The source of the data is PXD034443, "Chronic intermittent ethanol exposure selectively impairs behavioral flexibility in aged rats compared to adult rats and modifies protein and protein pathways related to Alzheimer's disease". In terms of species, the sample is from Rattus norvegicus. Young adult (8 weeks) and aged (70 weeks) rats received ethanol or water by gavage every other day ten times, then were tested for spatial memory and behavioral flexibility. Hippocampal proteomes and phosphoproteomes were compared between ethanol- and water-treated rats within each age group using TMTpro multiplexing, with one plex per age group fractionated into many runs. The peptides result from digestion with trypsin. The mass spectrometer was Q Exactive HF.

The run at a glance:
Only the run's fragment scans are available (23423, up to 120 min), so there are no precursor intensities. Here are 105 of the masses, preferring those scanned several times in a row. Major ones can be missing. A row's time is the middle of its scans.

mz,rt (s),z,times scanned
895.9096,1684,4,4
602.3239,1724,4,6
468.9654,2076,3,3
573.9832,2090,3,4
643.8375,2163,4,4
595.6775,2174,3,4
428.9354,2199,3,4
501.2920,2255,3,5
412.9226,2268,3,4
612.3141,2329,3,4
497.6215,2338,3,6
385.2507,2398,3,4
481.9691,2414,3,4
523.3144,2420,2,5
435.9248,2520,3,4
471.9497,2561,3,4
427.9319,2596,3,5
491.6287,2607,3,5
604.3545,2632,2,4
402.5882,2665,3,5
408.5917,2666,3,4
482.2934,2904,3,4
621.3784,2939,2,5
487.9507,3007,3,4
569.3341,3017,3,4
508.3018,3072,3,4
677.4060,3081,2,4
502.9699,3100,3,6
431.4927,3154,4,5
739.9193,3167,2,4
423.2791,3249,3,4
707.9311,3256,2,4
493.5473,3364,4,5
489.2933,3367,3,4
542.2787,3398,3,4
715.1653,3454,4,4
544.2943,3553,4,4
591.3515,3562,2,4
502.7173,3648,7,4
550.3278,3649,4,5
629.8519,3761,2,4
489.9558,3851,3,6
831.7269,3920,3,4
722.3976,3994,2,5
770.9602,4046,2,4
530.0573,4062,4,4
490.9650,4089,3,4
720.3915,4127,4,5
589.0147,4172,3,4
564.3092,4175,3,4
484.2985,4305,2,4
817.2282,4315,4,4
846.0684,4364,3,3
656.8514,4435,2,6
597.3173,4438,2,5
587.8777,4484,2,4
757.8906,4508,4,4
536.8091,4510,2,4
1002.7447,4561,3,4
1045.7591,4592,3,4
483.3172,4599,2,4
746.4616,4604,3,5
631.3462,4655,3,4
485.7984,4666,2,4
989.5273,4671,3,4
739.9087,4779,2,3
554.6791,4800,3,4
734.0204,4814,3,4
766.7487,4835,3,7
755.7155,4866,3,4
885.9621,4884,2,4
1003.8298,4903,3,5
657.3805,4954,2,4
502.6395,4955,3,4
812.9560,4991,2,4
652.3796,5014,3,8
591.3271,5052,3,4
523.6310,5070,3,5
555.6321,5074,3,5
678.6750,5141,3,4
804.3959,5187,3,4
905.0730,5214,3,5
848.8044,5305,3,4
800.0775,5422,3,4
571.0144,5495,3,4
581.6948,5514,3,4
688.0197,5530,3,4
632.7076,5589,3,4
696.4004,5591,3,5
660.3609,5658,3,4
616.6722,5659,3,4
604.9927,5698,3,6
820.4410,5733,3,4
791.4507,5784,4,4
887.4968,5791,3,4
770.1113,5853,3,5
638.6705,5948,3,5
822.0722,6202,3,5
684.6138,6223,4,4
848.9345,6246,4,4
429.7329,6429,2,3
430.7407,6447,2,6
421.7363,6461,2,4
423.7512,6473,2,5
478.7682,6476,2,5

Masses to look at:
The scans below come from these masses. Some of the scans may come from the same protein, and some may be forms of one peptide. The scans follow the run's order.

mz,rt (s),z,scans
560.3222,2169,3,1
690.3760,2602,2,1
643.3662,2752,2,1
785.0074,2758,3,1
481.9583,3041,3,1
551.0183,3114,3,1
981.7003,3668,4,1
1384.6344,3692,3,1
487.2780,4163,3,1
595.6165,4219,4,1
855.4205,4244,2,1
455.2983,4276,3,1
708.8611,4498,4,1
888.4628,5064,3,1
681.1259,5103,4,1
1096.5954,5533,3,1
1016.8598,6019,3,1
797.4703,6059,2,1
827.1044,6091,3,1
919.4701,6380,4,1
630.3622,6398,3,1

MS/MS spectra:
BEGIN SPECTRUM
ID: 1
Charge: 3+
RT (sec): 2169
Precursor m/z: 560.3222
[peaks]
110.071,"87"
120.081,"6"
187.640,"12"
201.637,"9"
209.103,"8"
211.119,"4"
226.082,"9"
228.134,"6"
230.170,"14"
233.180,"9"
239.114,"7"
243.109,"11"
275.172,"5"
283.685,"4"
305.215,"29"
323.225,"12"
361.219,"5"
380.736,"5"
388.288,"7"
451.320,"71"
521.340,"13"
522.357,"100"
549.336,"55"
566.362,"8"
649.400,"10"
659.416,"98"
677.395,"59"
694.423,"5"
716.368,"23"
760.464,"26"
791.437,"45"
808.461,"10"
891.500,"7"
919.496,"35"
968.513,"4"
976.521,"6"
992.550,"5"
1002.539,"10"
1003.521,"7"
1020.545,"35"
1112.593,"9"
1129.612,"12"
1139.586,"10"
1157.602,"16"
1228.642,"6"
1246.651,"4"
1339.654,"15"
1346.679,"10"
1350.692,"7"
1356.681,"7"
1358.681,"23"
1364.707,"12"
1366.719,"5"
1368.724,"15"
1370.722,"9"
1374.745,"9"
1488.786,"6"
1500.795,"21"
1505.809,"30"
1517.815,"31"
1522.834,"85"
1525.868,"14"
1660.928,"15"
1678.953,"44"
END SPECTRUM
Top hit: (+304.21)-PFQNQTHAK(+304.21) (99%)
Protein: Mitogen-activated protein kinase 10 (Mapk10, P49187) (or a close relative)
Fragment assignments: 110.071 is immonium H; 120.081 is immonium F; 209.103 is int. HA; 211.119 is int. TH-CO; 239.114 is int. TH; 243.109 is int. QN; 305.215 is cleaved tag; 380.736 is y4++; 451.320 is y1; 521.340 is a2; 522.357 is y2; 549.336 is b2; 649.400 is a3; 659.416 is y3; 677.395 is b3; 760.464 is y4; 791.437 is b4; 891.500 is a5; 919.496 is b5; 992.550 is a6; 1002.539 is b6-H2O; 1003.521 is b6-NH3; 1020.545 is b6; 1129.612 is a7; 1139.586 is b7-H2O; 1157.602 is b7; 1228.642 is b8; 1678.953 is prec

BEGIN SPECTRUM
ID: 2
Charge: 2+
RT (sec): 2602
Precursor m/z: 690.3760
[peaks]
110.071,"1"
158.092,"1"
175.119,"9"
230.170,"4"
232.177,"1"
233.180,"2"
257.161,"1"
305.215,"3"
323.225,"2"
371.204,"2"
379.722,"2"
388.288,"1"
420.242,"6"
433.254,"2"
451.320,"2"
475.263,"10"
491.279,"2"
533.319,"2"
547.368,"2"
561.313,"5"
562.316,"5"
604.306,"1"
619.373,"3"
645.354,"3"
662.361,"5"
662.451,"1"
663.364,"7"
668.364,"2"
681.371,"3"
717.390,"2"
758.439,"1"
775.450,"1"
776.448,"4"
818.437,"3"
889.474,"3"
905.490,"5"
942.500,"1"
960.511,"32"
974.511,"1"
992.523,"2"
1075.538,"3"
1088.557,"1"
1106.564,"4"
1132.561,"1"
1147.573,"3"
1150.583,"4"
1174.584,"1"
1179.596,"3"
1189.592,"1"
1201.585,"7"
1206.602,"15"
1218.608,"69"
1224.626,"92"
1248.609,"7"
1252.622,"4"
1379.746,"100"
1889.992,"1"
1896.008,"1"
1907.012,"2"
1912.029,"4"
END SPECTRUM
Top hit: (+304.21)-DAATLESNVR (99%)
Protein: FAD-dependent oxidoreductase domain-containing protein 1 (Foxred1, A6JYJ8)
Fragment assignments: 158.092 is y1-NH3; 175.119 is y1; 257.161 is y2-NH3; 305.215 is cleaved tag; 371.204 is y3-NH3; 420.242 is b1; 475.263 is y4; 491.279 is b2; 562.316 is b3; 604.306 is y5; 645.354 is b4-H2O; 663.364 is b4; 681.371 is prec-H2O++; 717.390 is y6; 758.439 is b5-H2O; 776.448 is b5; 818.437 is y7; 889.474 is y8; 905.490 is b6; 942.500 is y9-H2O; 960.511 is y9; 974.511 is b7-H2O; 992.523 is b7; 1088.557 is b8-H2O; 1106.564 is b8; 1379.746 is prec

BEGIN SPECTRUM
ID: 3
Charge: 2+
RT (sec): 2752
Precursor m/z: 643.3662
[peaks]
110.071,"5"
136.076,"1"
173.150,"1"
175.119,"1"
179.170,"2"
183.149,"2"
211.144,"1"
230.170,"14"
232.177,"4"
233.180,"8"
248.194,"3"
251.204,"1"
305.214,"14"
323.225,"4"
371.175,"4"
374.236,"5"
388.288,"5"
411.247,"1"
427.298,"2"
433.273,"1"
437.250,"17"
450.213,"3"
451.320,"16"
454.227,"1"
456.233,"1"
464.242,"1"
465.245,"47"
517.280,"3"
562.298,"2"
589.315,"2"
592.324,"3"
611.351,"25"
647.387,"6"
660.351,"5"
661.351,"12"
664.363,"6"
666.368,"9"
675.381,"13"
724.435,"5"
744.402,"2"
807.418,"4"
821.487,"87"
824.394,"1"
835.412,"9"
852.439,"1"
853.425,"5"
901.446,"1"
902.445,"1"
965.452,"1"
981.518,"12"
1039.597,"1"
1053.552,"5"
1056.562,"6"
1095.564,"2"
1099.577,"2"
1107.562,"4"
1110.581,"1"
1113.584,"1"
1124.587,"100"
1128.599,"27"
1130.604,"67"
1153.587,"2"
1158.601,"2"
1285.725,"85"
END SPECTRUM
Top hit: no reliable match

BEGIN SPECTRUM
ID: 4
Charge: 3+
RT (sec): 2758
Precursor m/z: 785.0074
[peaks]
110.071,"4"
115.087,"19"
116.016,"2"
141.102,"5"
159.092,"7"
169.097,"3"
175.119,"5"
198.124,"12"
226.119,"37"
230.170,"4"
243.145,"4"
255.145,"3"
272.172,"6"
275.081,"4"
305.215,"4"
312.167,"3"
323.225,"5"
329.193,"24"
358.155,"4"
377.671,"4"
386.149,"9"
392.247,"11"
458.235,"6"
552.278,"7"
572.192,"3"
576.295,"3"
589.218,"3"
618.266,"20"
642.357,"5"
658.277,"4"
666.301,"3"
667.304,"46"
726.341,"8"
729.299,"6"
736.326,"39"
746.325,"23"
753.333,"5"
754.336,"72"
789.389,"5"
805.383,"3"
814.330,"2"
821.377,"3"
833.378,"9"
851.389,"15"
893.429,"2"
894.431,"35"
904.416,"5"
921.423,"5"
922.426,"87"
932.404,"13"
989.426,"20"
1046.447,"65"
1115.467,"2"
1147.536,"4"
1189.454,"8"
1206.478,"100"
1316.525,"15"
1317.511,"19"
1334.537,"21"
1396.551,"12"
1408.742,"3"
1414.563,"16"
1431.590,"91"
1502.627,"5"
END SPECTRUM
Top hit: (+304.21)-SC(+57.02)DSPAPQC(+57.02)GGWQC(+57.02)EGPR (99%)
Protein: Semaphorin-5A (Sema5a, D3ZTD8)
Fragment assignments: 141.102 is int. PA-CO; 159.092 is immonium W; 169.097 is int. PA; 175.119 is y1; 198.124 is int. PQ-CO; 226.119 is int. PQ; 255.145 is y2-NH3; 272.172 is y2; 275.081 is int. C(+57.02)GG; 305.215 is cleaved tag; 312.167 is y3-NH3; 329.193 is y3; 386.149 is int. PQC(+57.02); 392.247 is b1; 458.235 is y4; 552.278 is b2; 618.266 is y5; 667.304 is b3; 726.341 is a4; 729.299 is y6-NH3; 736.326 is b4-H2O; 746.325 is y6; 754.336 is b4; 833.378 is b5-H2O; 851.389 is b5; 894.431 is a6; 904.416 is b6-H2O; 922.426 is b6; 932.404 is y7; 989.426 is y8; 1046.447 is y9; 1147.536 is b8; 1189.454 is y10-NH3; 1206.478 is y10; 1316.525 is y11-H2O; 1317.511 is y11-NH3; 1334.537 is y11; 1414.563 is y12-NH3; 1431.590 is y12; 1502.627 is y13

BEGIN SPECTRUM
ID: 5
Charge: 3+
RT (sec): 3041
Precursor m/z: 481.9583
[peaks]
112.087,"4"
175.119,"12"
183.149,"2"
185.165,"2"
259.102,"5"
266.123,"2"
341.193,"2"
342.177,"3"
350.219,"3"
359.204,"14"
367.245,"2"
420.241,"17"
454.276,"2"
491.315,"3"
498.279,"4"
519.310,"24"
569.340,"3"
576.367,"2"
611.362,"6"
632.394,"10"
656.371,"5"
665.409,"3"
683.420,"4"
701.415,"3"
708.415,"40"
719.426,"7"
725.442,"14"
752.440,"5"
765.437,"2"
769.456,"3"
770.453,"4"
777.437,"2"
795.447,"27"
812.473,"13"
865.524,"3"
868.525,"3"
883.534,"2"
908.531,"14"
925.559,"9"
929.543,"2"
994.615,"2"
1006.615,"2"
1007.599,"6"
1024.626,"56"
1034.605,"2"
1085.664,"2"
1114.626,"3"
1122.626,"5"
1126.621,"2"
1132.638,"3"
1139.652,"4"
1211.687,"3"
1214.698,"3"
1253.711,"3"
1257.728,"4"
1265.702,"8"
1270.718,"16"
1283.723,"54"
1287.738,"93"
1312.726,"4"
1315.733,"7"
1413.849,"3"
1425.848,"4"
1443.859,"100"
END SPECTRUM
Top hit: (+304.21)-DVLSPLRPSR (99%)
Protein: Kinesin-like protein KIF1A (Kif1a, F1M4A4)
Fragment assignments: 112.087 is immonium R-NH3; 175.119 is y1; 341.193 is y3-H2O; 342.177 is y3-NH3; 359.204 is y3; 367.245 is int. PLR; 420.241 is b1; 454.276 is y8-H2O++; 491.315 is a2; 498.279 is y4-NH3; 519.310 is b2; 611.362 is y5-NH3; 632.394 is b3; 701.415 is b4-H2O; 708.415 is y6-NH3; 719.426 is b4; 725.442 is y6; 795.447 is y7-NH3; 812.473 is y7; 908.531 is y8-NH3; 925.559 is y8; 1006.615 is y9-H2O; 1007.599 is y9-NH3; 1024.626 is y9; 1085.664 is b7; 1443.859 is prec

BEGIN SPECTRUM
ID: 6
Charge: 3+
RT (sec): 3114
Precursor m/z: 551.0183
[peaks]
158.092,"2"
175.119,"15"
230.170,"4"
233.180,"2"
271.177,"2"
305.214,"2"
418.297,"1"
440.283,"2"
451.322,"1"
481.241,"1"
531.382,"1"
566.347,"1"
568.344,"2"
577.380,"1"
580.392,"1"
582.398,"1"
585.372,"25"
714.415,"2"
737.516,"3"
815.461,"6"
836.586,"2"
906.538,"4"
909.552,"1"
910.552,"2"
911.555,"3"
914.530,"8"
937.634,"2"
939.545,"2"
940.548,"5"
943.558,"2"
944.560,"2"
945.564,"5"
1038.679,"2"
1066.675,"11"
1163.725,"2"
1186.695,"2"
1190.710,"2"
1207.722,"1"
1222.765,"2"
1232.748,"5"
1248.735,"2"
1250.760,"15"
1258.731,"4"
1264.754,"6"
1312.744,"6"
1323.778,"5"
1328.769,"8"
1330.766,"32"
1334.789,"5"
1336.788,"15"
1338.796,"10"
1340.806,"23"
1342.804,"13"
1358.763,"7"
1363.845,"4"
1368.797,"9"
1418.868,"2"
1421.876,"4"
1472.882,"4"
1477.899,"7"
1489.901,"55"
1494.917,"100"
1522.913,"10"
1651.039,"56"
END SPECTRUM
Top hit: (+304.21)-K(+304.21)VTEPSILR (99%)
Protein: Kinesin-like protein KIF1A (Kif1a, F1M4A4)
Fragment assignments: 158.092 is y1-NH3; 175.119 is y1; 271.177 is y2-NH3; 305.214 is cleaved tag; 568.344 is y5-NH3; 585.372 is y5; 714.415 is y6; 737.516 is b1; 815.461 is y7; 836.586 is b2; 914.530 is y8; 937.634 is b3; 1038.679 is a4; 1066.675 is b4; 1163.725 is b5; 1222.765 is a6; 1232.748 is b6-H2O; 1250.760 is b6; 1363.845 is b7; 1651.039 is prec

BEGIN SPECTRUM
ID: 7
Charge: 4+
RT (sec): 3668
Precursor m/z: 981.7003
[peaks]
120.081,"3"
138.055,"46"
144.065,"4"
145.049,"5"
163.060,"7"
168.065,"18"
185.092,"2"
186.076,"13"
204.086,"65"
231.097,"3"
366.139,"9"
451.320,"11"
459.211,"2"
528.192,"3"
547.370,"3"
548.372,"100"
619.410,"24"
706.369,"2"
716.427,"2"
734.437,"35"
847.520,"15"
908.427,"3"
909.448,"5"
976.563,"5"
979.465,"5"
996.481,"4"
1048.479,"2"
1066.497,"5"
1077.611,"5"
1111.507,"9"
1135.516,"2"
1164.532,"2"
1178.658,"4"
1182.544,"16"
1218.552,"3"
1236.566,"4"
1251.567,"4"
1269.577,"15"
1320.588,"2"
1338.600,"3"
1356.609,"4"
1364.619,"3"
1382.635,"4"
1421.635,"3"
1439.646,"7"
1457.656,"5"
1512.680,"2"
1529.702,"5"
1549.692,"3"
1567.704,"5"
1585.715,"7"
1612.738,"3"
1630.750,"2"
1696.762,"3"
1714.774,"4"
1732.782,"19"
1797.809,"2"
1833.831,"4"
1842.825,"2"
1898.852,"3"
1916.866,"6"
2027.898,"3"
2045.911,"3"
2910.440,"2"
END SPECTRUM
Top hit: unidentified

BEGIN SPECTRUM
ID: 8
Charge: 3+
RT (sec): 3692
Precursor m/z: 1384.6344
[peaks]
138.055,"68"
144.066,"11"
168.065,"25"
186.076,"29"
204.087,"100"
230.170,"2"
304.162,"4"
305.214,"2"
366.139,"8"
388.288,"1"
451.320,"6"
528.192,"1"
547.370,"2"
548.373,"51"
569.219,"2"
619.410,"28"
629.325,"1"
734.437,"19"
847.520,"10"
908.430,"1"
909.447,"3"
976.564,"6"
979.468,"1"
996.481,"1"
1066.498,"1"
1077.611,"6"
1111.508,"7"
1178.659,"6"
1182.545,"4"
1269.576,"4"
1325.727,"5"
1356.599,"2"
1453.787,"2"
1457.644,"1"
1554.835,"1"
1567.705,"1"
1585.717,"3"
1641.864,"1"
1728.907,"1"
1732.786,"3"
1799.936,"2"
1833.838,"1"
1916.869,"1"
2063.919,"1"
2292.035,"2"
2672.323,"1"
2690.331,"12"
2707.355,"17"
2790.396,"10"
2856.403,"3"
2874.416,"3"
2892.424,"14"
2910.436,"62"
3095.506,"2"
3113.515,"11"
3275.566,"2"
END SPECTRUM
Top hit: (+304.21)-GTNESDASSTQFTTEIDAPK(+304.21) plus an N-glycan near 1445 Da; its composition is open (90%)
Protein: Tenascin-R (Tnr, Q05546)
Fragment assignments: 138.055 is HexNAc fragment; 144.066 is HexNAc fragment; 168.065 is HexNAc-2H2O; 186.076 is HexNAc-H2O; 204.087 is HexNAc; 305.214 is cleaved tag; 366.139 is HexHexNAc; 451.320 is y1; 528.192 is Hex2HexNAc; 548.373 is y2; 619.410 is y3; 734.437 is y4; 847.520 is y5; 908.430 is b6; 976.564 is y6; 979.468 is b7; 1066.498 is b8; 1077.611 is y7; 1178.659 is y8; 1325.727 is y9; 1453.787 is y10; 1554.835 is y11; 1641.864 is y12; 1728.907 is y13; 1799.936 is y14; 2707.355 is Y0; 2910.436 is Y1; 3113.515 is Y2; 3275.566 is Y3

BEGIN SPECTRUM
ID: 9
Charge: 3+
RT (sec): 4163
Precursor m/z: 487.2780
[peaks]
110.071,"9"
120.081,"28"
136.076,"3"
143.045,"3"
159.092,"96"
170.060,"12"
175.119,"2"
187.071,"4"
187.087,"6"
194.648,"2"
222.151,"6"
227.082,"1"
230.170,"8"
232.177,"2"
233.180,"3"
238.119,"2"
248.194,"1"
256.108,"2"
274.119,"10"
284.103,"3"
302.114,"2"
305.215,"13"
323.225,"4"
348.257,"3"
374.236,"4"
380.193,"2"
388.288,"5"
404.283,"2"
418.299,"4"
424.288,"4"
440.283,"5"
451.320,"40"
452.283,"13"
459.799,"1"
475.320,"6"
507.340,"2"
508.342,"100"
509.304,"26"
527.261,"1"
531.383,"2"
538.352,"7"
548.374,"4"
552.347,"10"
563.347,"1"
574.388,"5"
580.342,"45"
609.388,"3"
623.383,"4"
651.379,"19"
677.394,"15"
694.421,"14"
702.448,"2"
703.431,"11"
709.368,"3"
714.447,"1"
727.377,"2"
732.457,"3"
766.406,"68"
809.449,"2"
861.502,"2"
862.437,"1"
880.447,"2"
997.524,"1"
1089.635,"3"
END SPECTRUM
Top hit: (+304.21)-FGAADWGK(+304.21) (99%)
Protein: Tetraspanin (Tspan8, O55158)
Fragment assignments: 120.081 is immonium F; 159.092 is immonium W; 187.071 is int. AD; 274.119 is int. DW-CO; 302.114 is int. DW; 305.215 is cleaved tag; 424.288 is a1; 451.320 is y1; 452.283 is b1; 508.342 is y2; 509.304 is b2; 552.347 is a3; 580.342 is b3; 623.383 is a4; 651.379 is b4; 677.394 is y3-NH3; 694.421 is y3; 766.406 is b5; 809.449 is y4

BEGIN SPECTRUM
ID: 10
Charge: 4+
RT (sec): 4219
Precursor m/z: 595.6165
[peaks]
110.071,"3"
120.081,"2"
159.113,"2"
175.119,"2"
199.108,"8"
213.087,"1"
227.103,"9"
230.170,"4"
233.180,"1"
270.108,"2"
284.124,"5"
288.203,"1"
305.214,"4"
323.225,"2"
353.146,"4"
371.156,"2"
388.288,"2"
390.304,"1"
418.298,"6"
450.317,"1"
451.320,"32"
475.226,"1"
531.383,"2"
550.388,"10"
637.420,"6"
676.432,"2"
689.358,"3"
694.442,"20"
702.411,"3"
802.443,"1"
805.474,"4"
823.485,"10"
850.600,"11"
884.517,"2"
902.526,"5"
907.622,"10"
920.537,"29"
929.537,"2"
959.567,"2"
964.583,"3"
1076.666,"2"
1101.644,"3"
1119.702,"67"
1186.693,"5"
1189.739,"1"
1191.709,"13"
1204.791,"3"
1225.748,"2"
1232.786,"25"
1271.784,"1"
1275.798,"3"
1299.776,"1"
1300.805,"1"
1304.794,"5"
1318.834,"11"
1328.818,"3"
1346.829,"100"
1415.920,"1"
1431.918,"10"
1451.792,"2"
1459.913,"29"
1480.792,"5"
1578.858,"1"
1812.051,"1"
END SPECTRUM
Top hit: (+304.21)-LK(+304.21)GPDINLPEGSVK(+304.21) (99%)
Protein: AHNAK nucleoprotein (Ahnak, A0ABK0LFP9)
Fragment assignments: 199.108 is int. PE-CO; 213.087 is int. PD; 227.103 is int. PE; 270.108 is int. GPD; 284.124 is int. PEG; 305.214 is cleaved tag; 371.156 is int. PEGS; 390.304 is a1; 418.298 is b1; 451.320 is y1; 550.388 is y2; 637.420 is y3; 676.432 is y4-H2O; 694.442 is y4; 702.411 is int. K(+304.21)GPD; 805.474 is y5-H2O; 823.485 is y5; 850.600 is b2; 902.526 is y6-H2O; 907.622 is b3; 920.537 is y6; 1119.702 is b5; 1204.791 is a6; 1232.786 is b6; 1318.834 is a7; 1328.818 is b7-H2O; 1346.829 is b7; 1431.918 is a8; 1459.913 is b8; 1812.051 is b12-H2O

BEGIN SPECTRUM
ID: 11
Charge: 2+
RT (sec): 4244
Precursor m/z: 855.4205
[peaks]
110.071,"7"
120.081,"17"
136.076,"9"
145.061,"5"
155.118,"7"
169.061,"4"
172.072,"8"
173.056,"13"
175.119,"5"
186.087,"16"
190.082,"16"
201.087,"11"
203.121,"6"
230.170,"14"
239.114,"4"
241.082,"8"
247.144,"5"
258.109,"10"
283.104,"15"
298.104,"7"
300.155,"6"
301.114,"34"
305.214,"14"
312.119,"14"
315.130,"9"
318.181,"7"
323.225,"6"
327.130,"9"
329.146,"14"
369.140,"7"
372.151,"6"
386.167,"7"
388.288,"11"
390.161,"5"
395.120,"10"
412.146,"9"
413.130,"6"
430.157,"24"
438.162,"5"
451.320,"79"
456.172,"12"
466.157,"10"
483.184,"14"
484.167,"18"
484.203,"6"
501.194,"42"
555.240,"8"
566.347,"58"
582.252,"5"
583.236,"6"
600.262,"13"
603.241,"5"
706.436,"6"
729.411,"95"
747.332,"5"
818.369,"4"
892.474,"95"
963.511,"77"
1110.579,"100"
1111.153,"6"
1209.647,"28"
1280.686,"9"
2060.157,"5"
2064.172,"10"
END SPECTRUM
Top hit: DGQEAVFAYYDK(+304.21) (99%)
Protein: Tenascin-R (Tnr, Q05546)
Fragment assignments: 120.081 is immonium F; 136.076 is immonium Y; 145.061 is a2; 173.056 is b2; 186.087 is int. GQ; 201.087 is int. EA; 247.144 is int. VF; 258.109 is int. QE; 283.104 is b3-H2O; 300.155 is int. EAV; 301.114 is b3; 305.214 is cleaved tag; 315.130 is int. GQE; 318.181 is int. AVF; 329.146 is int. QEA; 386.167 is int. GQEA; 412.146 is b4-H2O; 413.130 is b4-NH3; 430.157 is b4; 451.320 is y1; 483.184 is b5-H2O; 484.167 is b5-NH3; 501.194 is b5; 566.347 is y2; 582.252 is b6-H2O; 583.236 is b6-NH3; 600.262 is b6; 729.411 is y3; 747.332 is b7; 818.369 is b8; 892.474 is y4; 963.511 is y5; 1110.579 is y6; 1209.647 is y7; 1280.686 is y8

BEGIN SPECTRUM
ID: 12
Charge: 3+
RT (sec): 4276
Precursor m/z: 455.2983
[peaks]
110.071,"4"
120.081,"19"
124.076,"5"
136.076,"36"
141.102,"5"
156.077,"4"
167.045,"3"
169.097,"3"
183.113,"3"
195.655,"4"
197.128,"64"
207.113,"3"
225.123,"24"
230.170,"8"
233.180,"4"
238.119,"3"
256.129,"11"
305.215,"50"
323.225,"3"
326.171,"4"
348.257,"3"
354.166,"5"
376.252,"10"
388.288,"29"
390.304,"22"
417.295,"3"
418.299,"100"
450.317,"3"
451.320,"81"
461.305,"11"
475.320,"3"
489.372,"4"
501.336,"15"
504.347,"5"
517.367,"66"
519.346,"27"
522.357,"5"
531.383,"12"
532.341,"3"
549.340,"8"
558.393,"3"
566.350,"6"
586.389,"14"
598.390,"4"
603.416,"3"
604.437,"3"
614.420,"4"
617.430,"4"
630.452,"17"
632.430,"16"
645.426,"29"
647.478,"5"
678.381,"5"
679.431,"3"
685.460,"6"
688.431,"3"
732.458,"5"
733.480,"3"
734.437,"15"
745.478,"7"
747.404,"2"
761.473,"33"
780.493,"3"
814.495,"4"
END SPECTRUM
Top hit: (+304.21)-LVIDPAK(+304.21) (99%)
Protein: Mitogen-activated protein kinase 10 (Mapk10, P49187)
Fragment assignments: 305.215 is cleaved tag; 326.171 is int. IDP; 390.304 is a1; 418.299 is b1; 451.320 is y1; 489.372 is a2; 504.347 is y2-H2O; 517.367 is b2; 522.357 is y2; 630.452 is b3; 734.437 is y4; 745.478 is b4

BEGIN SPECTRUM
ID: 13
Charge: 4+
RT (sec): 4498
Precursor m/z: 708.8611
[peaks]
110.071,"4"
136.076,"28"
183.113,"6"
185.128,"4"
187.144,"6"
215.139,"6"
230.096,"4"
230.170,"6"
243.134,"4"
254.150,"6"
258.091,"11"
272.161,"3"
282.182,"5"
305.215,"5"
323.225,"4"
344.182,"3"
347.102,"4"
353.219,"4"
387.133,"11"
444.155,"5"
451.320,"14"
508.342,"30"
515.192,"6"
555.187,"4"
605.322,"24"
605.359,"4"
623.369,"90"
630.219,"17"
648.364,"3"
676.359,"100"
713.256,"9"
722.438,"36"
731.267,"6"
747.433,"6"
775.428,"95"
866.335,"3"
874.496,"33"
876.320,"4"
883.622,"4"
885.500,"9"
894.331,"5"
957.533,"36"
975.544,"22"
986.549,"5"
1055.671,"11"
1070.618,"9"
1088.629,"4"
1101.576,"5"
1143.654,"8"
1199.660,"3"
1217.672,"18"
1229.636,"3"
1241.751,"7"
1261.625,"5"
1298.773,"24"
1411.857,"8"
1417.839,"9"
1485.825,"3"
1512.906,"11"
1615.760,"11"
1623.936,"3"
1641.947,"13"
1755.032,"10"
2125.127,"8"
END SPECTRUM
Top hit: (+304.21)-GGGEAVVTLEPC(+57.02)EGADTYVN(+0.98)GK(+304.21) (99%)
Protein: Kinesin-like protein KIF1A (Kif1a, F1M4A4)
Fragment assignments: 136.076 is immonium Y; 187.144 is int. TL-CO; 215.139 is int. TL; 230.096 is int. PC(+57.02)-CO; 243.134 is int. LE; 258.091 is int. PC(+57.02); 305.215 is cleaved tag; 344.182 is int. TLE; 347.102 is int. C(+57.02)EG; 387.133 is int. EPC(+57.02); 444.155 is int. PC(+57.02)EG; 451.320 is y1; 508.342 is y2; 515.192 is int. PC(+57.02)EGA; 605.322 is b4; 605.359 is y3-H2O; 623.369 is y3; 630.219 is int. PC(+57.02)EGAD; 648.364 is a5; 676.359 is b5; 722.438 is y4; 747.433 is a6; 775.428 is b6; 874.496 is b7; 885.500 is y5; 957.533 is b8-H2O; 975.544 is b8; 986.549 is y6; 1070.618 is b9-H2O; 1088.629 is b9; 1101.576 is y7; 1199.660 is b10-H2O; 1217.672 is b10; 1229.636 is y9; 1615.760 is y12

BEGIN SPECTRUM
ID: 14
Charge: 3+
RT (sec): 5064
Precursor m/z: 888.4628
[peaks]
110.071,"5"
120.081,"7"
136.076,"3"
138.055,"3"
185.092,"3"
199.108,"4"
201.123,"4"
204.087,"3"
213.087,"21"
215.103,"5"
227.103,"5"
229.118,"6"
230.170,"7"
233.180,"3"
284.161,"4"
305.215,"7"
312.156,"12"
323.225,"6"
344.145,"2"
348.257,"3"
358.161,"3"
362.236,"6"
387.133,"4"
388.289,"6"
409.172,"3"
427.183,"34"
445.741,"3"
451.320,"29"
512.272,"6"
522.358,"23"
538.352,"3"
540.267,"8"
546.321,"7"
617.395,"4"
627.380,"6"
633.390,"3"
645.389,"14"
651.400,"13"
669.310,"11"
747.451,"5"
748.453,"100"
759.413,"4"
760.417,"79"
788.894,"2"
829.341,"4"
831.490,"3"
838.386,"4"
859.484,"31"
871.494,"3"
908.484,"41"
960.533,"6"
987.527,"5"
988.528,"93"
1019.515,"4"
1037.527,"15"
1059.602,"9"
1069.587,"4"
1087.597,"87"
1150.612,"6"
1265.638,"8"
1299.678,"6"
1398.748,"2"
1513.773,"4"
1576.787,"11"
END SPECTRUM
Top hit: (+304.21)-GPSVDVEVPDVDLEC(+57.02)PEAK(+304.21) (99%)
Protein: AHNAK nucleoprotein (Ahnak, A0ABK0LFP9)
Fragment assignments: 185.092 is int. PS; 199.108 is int. PE-CO; 201.123 is int. VE-CO; 213.087 is int. PD; 215.103 is int. VD; 227.103 is int. PE; 229.118 is int. VE; 284.161 is int. PSV; 305.215 is cleaved tag; 312.156 is int. VPD; 344.145 is int. DVE; 358.161 is int. DLE; 362.236 is b1; 387.133 is int. EC(+57.02)P; 427.183 is int. PDVD; 445.741 is y5-H2O++; 451.320 is y1; 522.358 is y2; 540.267 is int. PDVDL; 546.321 is b3; 617.395 is a4; 627.380 is b4-H2O; 633.390 is y3-H2O; 645.389 is b4; 651.400 is y3; 669.310 is int. PDVDLE; 748.453 is y4; 760.417 is b5; 788.894 is y11++; 831.490 is a6; 859.484 is b6; 908.484 is y5; 960.533 is a7; 988.528 is b7; 1019.515 is y6-H2O; 1037.527 is y6; 1059.602 is a8; 1069.587 is b8-H2O; 1087.597 is b8; 1150.612 is y7; 1265.638 is y8; 1299.678 is b10; 1398.748 is b11; 1513.773 is b12; 1576.787 is y11

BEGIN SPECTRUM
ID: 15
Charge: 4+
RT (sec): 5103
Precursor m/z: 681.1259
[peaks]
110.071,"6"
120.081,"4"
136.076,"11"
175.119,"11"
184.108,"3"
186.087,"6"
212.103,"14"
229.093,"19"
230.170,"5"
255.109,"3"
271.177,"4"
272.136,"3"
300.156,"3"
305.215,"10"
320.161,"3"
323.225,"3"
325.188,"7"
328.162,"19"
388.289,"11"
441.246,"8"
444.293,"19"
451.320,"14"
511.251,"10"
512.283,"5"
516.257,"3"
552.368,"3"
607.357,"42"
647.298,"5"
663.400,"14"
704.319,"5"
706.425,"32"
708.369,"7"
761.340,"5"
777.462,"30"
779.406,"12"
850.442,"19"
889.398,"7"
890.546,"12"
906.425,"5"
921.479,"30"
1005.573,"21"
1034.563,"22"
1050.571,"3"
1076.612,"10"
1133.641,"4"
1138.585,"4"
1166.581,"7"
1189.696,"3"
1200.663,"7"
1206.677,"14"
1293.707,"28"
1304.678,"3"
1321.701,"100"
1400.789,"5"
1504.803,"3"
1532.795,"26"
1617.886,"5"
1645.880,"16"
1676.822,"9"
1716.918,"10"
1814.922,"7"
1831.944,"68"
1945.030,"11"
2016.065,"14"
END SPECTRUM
Top hit: DRPFMGGQK(+304.21)PNLADLAVYGVLR (99%)
Protein: Prostaglandin E synthase 2 (Ptges2, D4AE56)
Fragment assignments: 120.081 is immonium F; 136.076 is immonium Y; 175.119 is y1; 184.108 is int. PN-CO; 186.087 is int. GQ; 212.103 is int. PN; 255.109 is b2-NH3; 271.177 is y2-NH3; 272.136 is b2; 300.156 is int. LAD; 305.215 is cleaved tag; 320.161 is int. VYG; 325.188 is int. PNL; 444.293 is y4; 511.251 is int. PNLAD; 516.257 is b4; 607.357 is y5; 647.298 is b5; 704.319 is b6; 706.425 is y6; 761.340 is b7; 777.462 is y7; 850.442 is b13-NH3++; 889.398 is b8; 890.546 is y8; 1005.573 is y9; 1076.612 is y10; 1189.696 is y11; 1293.707 is a9; 1304.678 is b9-NH3; 1321.701 is b9; 1400.789 is y13; 1504.803 is a11; 1532.795 is b11; 1617.886 is a12; 1645.880 is b12; 1716.918 is b13; 1814.922 is b14-NH3; 1831.944 is b14; 1945.030 is b15; 2016.065 is b16

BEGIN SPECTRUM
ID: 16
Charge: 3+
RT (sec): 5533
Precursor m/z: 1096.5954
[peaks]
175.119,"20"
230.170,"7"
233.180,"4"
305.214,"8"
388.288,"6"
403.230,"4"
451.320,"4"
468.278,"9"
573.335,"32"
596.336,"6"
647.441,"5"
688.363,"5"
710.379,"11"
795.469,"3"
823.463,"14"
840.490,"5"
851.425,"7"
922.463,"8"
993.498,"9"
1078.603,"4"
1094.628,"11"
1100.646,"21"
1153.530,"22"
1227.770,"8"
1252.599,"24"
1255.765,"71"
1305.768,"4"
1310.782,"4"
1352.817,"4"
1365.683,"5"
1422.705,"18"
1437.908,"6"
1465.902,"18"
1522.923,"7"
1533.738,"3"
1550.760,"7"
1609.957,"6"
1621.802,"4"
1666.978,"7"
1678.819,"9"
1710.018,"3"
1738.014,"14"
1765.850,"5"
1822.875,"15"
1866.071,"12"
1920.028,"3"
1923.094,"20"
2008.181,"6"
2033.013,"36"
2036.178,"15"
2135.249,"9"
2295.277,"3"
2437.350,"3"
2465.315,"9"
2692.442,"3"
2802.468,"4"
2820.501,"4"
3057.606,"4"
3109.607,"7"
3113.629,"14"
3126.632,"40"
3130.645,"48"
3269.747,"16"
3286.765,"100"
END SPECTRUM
Top hit: (+304.21)-YQNLK(+304.21)PIGSGAQGIVC(+57.02)AAYDAVLDR (99%)
Protein: Mitogen-activated protein kinase 10 (Mapk10, P49187)
Fragment assignments: 175.119 is y1; 305.214 is cleaved tag; 403.230 is y3; 468.278 is b1; 573.335 is y5; 596.336 is b2; 688.363 is y6; 710.379 is b3; 795.469 is a4; 823.463 is b4; 851.425 is y7; 922.463 is y8; 993.498 is y9; 1153.530 is y10; 1227.770 is a5; 1252.599 is y11; 1255.765 is b5; 1352.817 is b6; 1365.683 is y12; 1422.705 is y13; 1437.908 is a7; 1465.902 is b7; 1522.923 is b8; 1533.738 is y14-NH3; 1550.760 is y14; 1609.957 is b9; 1621.802 is y15; 1666.978 is b10; 1678.819 is y16; 1710.018 is a11; 1738.014 is b11; 1765.850 is y17; 1822.875 is y18; 1866.071 is b12; 1923.094 is b13; 2008.181 is a14; 2033.013 is y20; 2036.178 is b14; 2135.249 is b15; 2295.277 is b16; 2437.350 is b18; 2465.315 is y21; 2692.442 is y23; 2802.468 is y24-H2O; 2820.501 is y24

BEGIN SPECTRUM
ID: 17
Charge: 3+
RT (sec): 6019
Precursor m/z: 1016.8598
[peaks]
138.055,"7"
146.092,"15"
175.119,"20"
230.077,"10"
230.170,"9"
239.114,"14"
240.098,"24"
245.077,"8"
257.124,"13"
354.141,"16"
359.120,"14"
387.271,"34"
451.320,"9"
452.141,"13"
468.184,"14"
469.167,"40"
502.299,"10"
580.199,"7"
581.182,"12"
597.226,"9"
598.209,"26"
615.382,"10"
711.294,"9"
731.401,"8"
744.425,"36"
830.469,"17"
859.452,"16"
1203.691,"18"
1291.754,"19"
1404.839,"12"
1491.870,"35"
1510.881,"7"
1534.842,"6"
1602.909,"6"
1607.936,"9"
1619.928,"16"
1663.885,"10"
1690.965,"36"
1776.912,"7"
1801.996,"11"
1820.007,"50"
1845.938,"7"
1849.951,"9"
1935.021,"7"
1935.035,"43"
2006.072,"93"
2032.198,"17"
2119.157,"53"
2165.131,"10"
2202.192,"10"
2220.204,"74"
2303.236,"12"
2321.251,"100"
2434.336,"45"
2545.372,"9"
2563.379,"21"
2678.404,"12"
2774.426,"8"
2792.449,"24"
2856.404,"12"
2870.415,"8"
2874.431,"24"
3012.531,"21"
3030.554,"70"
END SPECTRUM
Top hit: QQNDELTTLADEAQSLK(+304.21)DEIDVLR (99%)
Protein: Protein Hook homolog 3 (Hook3, A0A8I5ZWS4)
Fragment assignments: 175.119 is y1; 230.077 is int. ND; 239.114 is b2-H2O; 240.098 is b2-NH3; 245.077 is int. DE; 257.124 is b2; 354.141 is b3-NH3; 359.120 is int. NDE; 387.271 is y3; 468.184 is b4-H2O; 469.167 is b4-NH3; 502.299 is y4; 597.226 is b5-H2O; 598.209 is b5-NH3; 615.382 is y5; 711.294 is b6-NH3; 744.425 is y6; 859.452 is y7; 1291.754 is y8; 1404.839 is y9; 1491.870 is y10; 1602.909 is y11-NH3; 1619.928 is y11; 1690.965 is y12; 1801.996 is y13-H2O; 1820.007 is y13; 1935.035 is y14; 2006.072 is y15; 2119.157 is y16; 2202.192 is y17-H2O; 2220.204 is y17; 2303.236 is y18-H2O; 2321.251 is y18; 2434.336 is y19; 2545.372 is y20-H2O; 2563.379 is y20; 2678.404 is y21; 2774.426 is y22-H2O; 2792.449 is y22; 2874.431 is b23

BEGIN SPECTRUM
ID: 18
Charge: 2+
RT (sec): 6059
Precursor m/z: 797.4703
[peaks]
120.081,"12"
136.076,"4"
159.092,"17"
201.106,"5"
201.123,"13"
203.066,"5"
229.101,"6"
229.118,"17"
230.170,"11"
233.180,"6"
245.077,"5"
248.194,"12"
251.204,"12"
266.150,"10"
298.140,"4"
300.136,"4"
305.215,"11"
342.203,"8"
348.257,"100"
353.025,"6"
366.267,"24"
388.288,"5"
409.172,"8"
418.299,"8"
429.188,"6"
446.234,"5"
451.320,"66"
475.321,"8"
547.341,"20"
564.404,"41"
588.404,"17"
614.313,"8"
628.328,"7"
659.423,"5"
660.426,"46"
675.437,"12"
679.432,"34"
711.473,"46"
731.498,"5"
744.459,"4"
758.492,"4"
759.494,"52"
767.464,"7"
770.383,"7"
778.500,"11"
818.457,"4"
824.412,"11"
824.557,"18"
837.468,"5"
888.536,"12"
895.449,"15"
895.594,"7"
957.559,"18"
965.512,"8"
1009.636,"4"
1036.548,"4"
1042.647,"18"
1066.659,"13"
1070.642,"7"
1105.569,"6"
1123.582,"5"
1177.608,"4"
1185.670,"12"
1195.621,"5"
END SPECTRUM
Top hit: DLLWGNAIFLK(+304.21) (99%)
Protein: Kinesin-like protein KIF1A (Kif1a, F1M4A4)
Fragment assignments: 120.081 is immonium F; 159.092 is immonium W; 201.123 is a2; 229.118 is b2; 305.215 is cleaved tag; 342.203 is b3; 429.188 is int. WGNA; 451.320 is y1; 564.404 is y2; 711.473 is y3; 770.383 is b7; 824.557 is y4; 895.594 is y5; 1009.636 is y6; 1066.659 is y7

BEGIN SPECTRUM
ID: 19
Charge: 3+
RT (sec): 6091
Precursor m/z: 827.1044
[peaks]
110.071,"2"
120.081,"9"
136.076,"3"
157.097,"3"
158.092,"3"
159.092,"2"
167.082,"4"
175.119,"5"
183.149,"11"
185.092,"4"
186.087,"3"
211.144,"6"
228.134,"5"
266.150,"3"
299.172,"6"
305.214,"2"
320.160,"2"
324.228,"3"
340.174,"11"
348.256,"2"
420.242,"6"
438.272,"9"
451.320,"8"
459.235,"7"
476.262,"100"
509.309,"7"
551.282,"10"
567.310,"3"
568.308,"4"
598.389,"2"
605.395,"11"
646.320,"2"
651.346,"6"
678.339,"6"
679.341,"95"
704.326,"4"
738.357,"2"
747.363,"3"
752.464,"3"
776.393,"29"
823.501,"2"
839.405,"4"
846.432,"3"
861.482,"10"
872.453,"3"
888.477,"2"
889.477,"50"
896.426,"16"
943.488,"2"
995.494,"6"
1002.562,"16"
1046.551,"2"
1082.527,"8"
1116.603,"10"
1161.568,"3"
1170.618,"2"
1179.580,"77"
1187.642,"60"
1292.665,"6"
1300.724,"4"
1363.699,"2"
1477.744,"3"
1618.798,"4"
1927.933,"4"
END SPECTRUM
Top hit: (+304.21)-DMQPLLNALPSVGTFDPGFR (99%)
Protein: NEDD4-binding protein 1 (N4bp1, D3ZT79)
Fragment assignments: 120.081 is immonium F; 157.097 is int. VG; 158.092 is y1-NH3; 167.082 is int. PS-H2O; 175.119 is y1; 183.149 is int. PL-CO; 185.092 is int. PS; 186.087 is int. NA; 211.144 is int. PL; 228.134 is int. LN; 299.172 is int. LNA; 305.214 is cleaved tag; 324.228 is int. PLL; 420.242 is b1; 438.272 is int. PLLN; 459.235 is y4-NH3; 476.262 is y4; 509.309 is int. PLLNA; 551.282 is b2; 651.346 is a3; 679.341 is b3; 738.357 is y6; 776.393 is b4; 839.405 is y7; 861.482 is a5; 872.453 is b5-NH3; 889.477 is b5; 896.426 is y8; 995.494 is y9; 1002.562 is b6; 1082.527 is y10; 1116.603 is b7; 1161.568 is y11-H2O; 1170.618 is b8-NH3; 1179.580 is y11; 1187.642 is b8; 1292.665 is y12; 1300.724 is b9; 1363.699 is y13; 1477.744 is y14

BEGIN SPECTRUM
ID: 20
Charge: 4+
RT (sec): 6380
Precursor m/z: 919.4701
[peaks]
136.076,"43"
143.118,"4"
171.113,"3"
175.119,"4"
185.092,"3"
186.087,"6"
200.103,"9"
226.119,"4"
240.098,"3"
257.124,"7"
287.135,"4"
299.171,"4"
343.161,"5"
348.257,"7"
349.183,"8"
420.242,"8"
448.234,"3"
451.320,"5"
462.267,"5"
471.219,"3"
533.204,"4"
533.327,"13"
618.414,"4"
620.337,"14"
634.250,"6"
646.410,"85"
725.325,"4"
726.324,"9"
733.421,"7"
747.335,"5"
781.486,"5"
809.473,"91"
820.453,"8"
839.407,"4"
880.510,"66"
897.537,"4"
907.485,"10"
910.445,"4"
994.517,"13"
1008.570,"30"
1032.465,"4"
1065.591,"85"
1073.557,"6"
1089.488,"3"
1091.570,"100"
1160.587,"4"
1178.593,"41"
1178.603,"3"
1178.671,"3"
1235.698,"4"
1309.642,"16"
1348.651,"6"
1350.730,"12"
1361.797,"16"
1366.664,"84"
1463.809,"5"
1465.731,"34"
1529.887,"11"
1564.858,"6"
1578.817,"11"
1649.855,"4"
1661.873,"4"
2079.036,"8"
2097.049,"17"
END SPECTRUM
Top hit: (+304.21)-DLLYAQGLGDITDMTNALVGMSPSSSLSALSSR (99%)
Protein: a variant or close relative of Kinesin-like protein KIF1A (Kif1a, F1M4A4)
Fragment assignments: 136.076 is immonium Y; 143.118 is int. GL-CO; 171.113 is int. GL; 175.119 is y1; 185.092 is int. SP; 186.087 is int. QG; 200.103 is int. AQ; 257.124 is int. AQG; 287.135 is int. TNA; 299.171 is int. QGL; 343.161 is int. GLGD; 349.183 is y3; 420.242 is b1; 462.267 is y4; 533.327 is b2; 618.414 is a3; 620.337 is y6; 646.410 is b3; 733.421 is y7; 809.473 is b4; 820.453 is y8; 880.510 is b5; 907.485 is y9; 994.517 is y10; 1008.570 is b6; 1065.591 is b7; 1073.557 is y11-H2O; 1091.570 is y11; 1160.587 is y12-H2O; 1178.603 is y12; 1178.671 is b8; 1235.698 is b9; 1309.642 is y13; 1348.651 is y14-H2O; 1350.730 is b10; 1366.664 is y14; 1463.809 is b11; 1465.731 is y15; 1564.858 is b12; 1578.817 is y16; 1649.855 is y17; 1661.873 is b13-H2O; 2079.036 is b17-H2O; 2097.049 is b17

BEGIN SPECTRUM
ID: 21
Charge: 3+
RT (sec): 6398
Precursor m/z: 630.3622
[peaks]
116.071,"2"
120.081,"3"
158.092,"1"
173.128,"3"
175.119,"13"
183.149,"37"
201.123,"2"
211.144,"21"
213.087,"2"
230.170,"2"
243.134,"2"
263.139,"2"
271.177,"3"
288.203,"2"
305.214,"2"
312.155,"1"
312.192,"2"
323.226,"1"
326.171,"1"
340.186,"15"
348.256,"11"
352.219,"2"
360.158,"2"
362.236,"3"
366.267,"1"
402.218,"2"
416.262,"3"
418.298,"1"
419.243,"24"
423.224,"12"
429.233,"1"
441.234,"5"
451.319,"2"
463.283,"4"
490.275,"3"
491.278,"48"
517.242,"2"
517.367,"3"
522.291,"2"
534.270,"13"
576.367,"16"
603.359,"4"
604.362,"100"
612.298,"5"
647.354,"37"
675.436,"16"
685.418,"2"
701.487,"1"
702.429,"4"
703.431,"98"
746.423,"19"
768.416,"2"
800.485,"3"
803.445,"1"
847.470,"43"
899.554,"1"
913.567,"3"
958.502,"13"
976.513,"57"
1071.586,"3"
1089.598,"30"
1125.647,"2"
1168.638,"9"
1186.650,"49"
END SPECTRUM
Top hit: (+304.21)-GELVPLETVLDMLR (99%)
Protein: Adenylate kinase isoenzyme 1 (Ak1, P39069)
Fragment assignments: 158.092 is y1-NH3; 173.128 is int. TV-CO; 175.119 is y1; 183.149 is int. PL-CO; 201.123 is int. TV; 211.144 is int. PL; 243.134 is int. EL; 271.177 is y2-NH3; 288.203 is y2; 305.214 is cleaved tag; 340.186 is int. PLE; 360.158 is int. LDM; 362.236 is b1; 402.218 is y3-NH3; 419.243 is y3; 429.233 is int. TVLD; 441.234 is int. PLET; 463.283 is a2; 491.278 is b2; 517.242 is y4-NH3; 534.270 is y4; 576.367 is a3; 604.362 is b3; 647.354 is y5; 675.436 is a4; 685.418 is b4-H2O; 703.431 is b4; 746.423 is y6; 800.485 is b5; 847.470 is y7; 913.567 is b6; 958.502 is y8-H2O; 976.513 is y8; 1071.586 is y9-H2O; 1089.598 is y9; 1125.647 is b8-H2O; 1168.638 is y10-H2O; 1186.650 is y10

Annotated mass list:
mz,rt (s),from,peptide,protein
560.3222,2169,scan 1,(+304.21)-PFQNQTHAK(+304.21),Mapk10 (or a close relative)
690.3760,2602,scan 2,(+304.21)-DAATLESNVR,Foxred1
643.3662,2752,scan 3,unlabelled,-
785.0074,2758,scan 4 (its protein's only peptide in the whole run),(+304.21)-SC(+57.02)DSPAPQC(+57.02)GGWQC(+57.02)EGPR,Sema5a (rests on one peptide)
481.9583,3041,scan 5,(+304.21)-DVLSPLRPSR,Kif1a
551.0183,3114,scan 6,(+304.21)-K(+304.21)VTEPSILR,Kif1a
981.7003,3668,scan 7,unlabelled,-
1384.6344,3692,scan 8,"(+304.21)-GTNESDASSTQFTTEIDAPK(+304.21), glycosylated (about 1445 Da of glycan, composition uncertain)",Tnr
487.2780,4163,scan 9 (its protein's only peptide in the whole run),(+304.21)-FGAADWGK(+304.21),Tspan8 (rests on one peptide)
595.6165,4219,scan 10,(+304.21)-LK(+304.21)GPDINLPEGSVK(+304.21),Ahnak
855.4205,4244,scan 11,DGQEAVFAYYDK(+304.21),Tnr
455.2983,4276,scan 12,(+304.21)-LVIDPAK(+304.21),Mapk10
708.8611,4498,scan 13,(+304.21)-GGGEAVVTLEPC(+57.02)EGADTYVN(+0.98)GK(+304.21),Kif1a
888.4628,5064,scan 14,(+304.21)-GPSVDVEVPDVDLEC(+57.02)PEAK(+304.21),Ahnak
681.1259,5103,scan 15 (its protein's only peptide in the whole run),DRPFMGGQK(+304.21)PNLADLAVYGVLR,Ptges2 (rests on one peptide)
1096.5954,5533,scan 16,(+304.21)-YQNLK(+304.21)PIGSGAQGIVC(+57.02)AAYDAVLDR,Mapk10
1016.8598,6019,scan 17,QQNDELTTLADEAQSLK(+304.21)DEIDVLR,Hook3
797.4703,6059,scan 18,DLLWGNAIFLK(+304.21),Kif1a
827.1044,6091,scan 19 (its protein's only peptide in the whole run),(+304.21)-DMQPLLNALPSVGTFDPGFR,N4bp1 (rests on one peptide)
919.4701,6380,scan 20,(+304.21)-DLLYAQGLGDITDMTNALVGMSPSSSLSALSSR,a variant or close relative of Kif1a
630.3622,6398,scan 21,(+304.21)-GELVPLETVLDMLR,Ak1

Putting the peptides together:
- Scans 1, 12 and 16: 3 peptides of Mitogen-activated protein kinase 10 (Mapk10, P49187). These scans cover residues 64-88, 98-106 and 340-346 of its 464 residues. 1 of the peptides could also come from a close relative.
- Scans 5, 6, 13, 18 and 20: 5 peptides of Kinesin-like protein KIF1A (Kif1a, F1M4A4) or of its close relatives.
- Scans 8 and 11: 2 peptides of Tenascin-R (Tnr, Q05546). These scans cover residues 578-597 and 1230-1241 of its 1356 residues.
- Scans 10 and 14: 2 peptides of AHNAK nucleoprotein (Ahnak, A0ABK0LFP9). These scans cover residues 712-725 and 1961-1979 of its 5678 residues.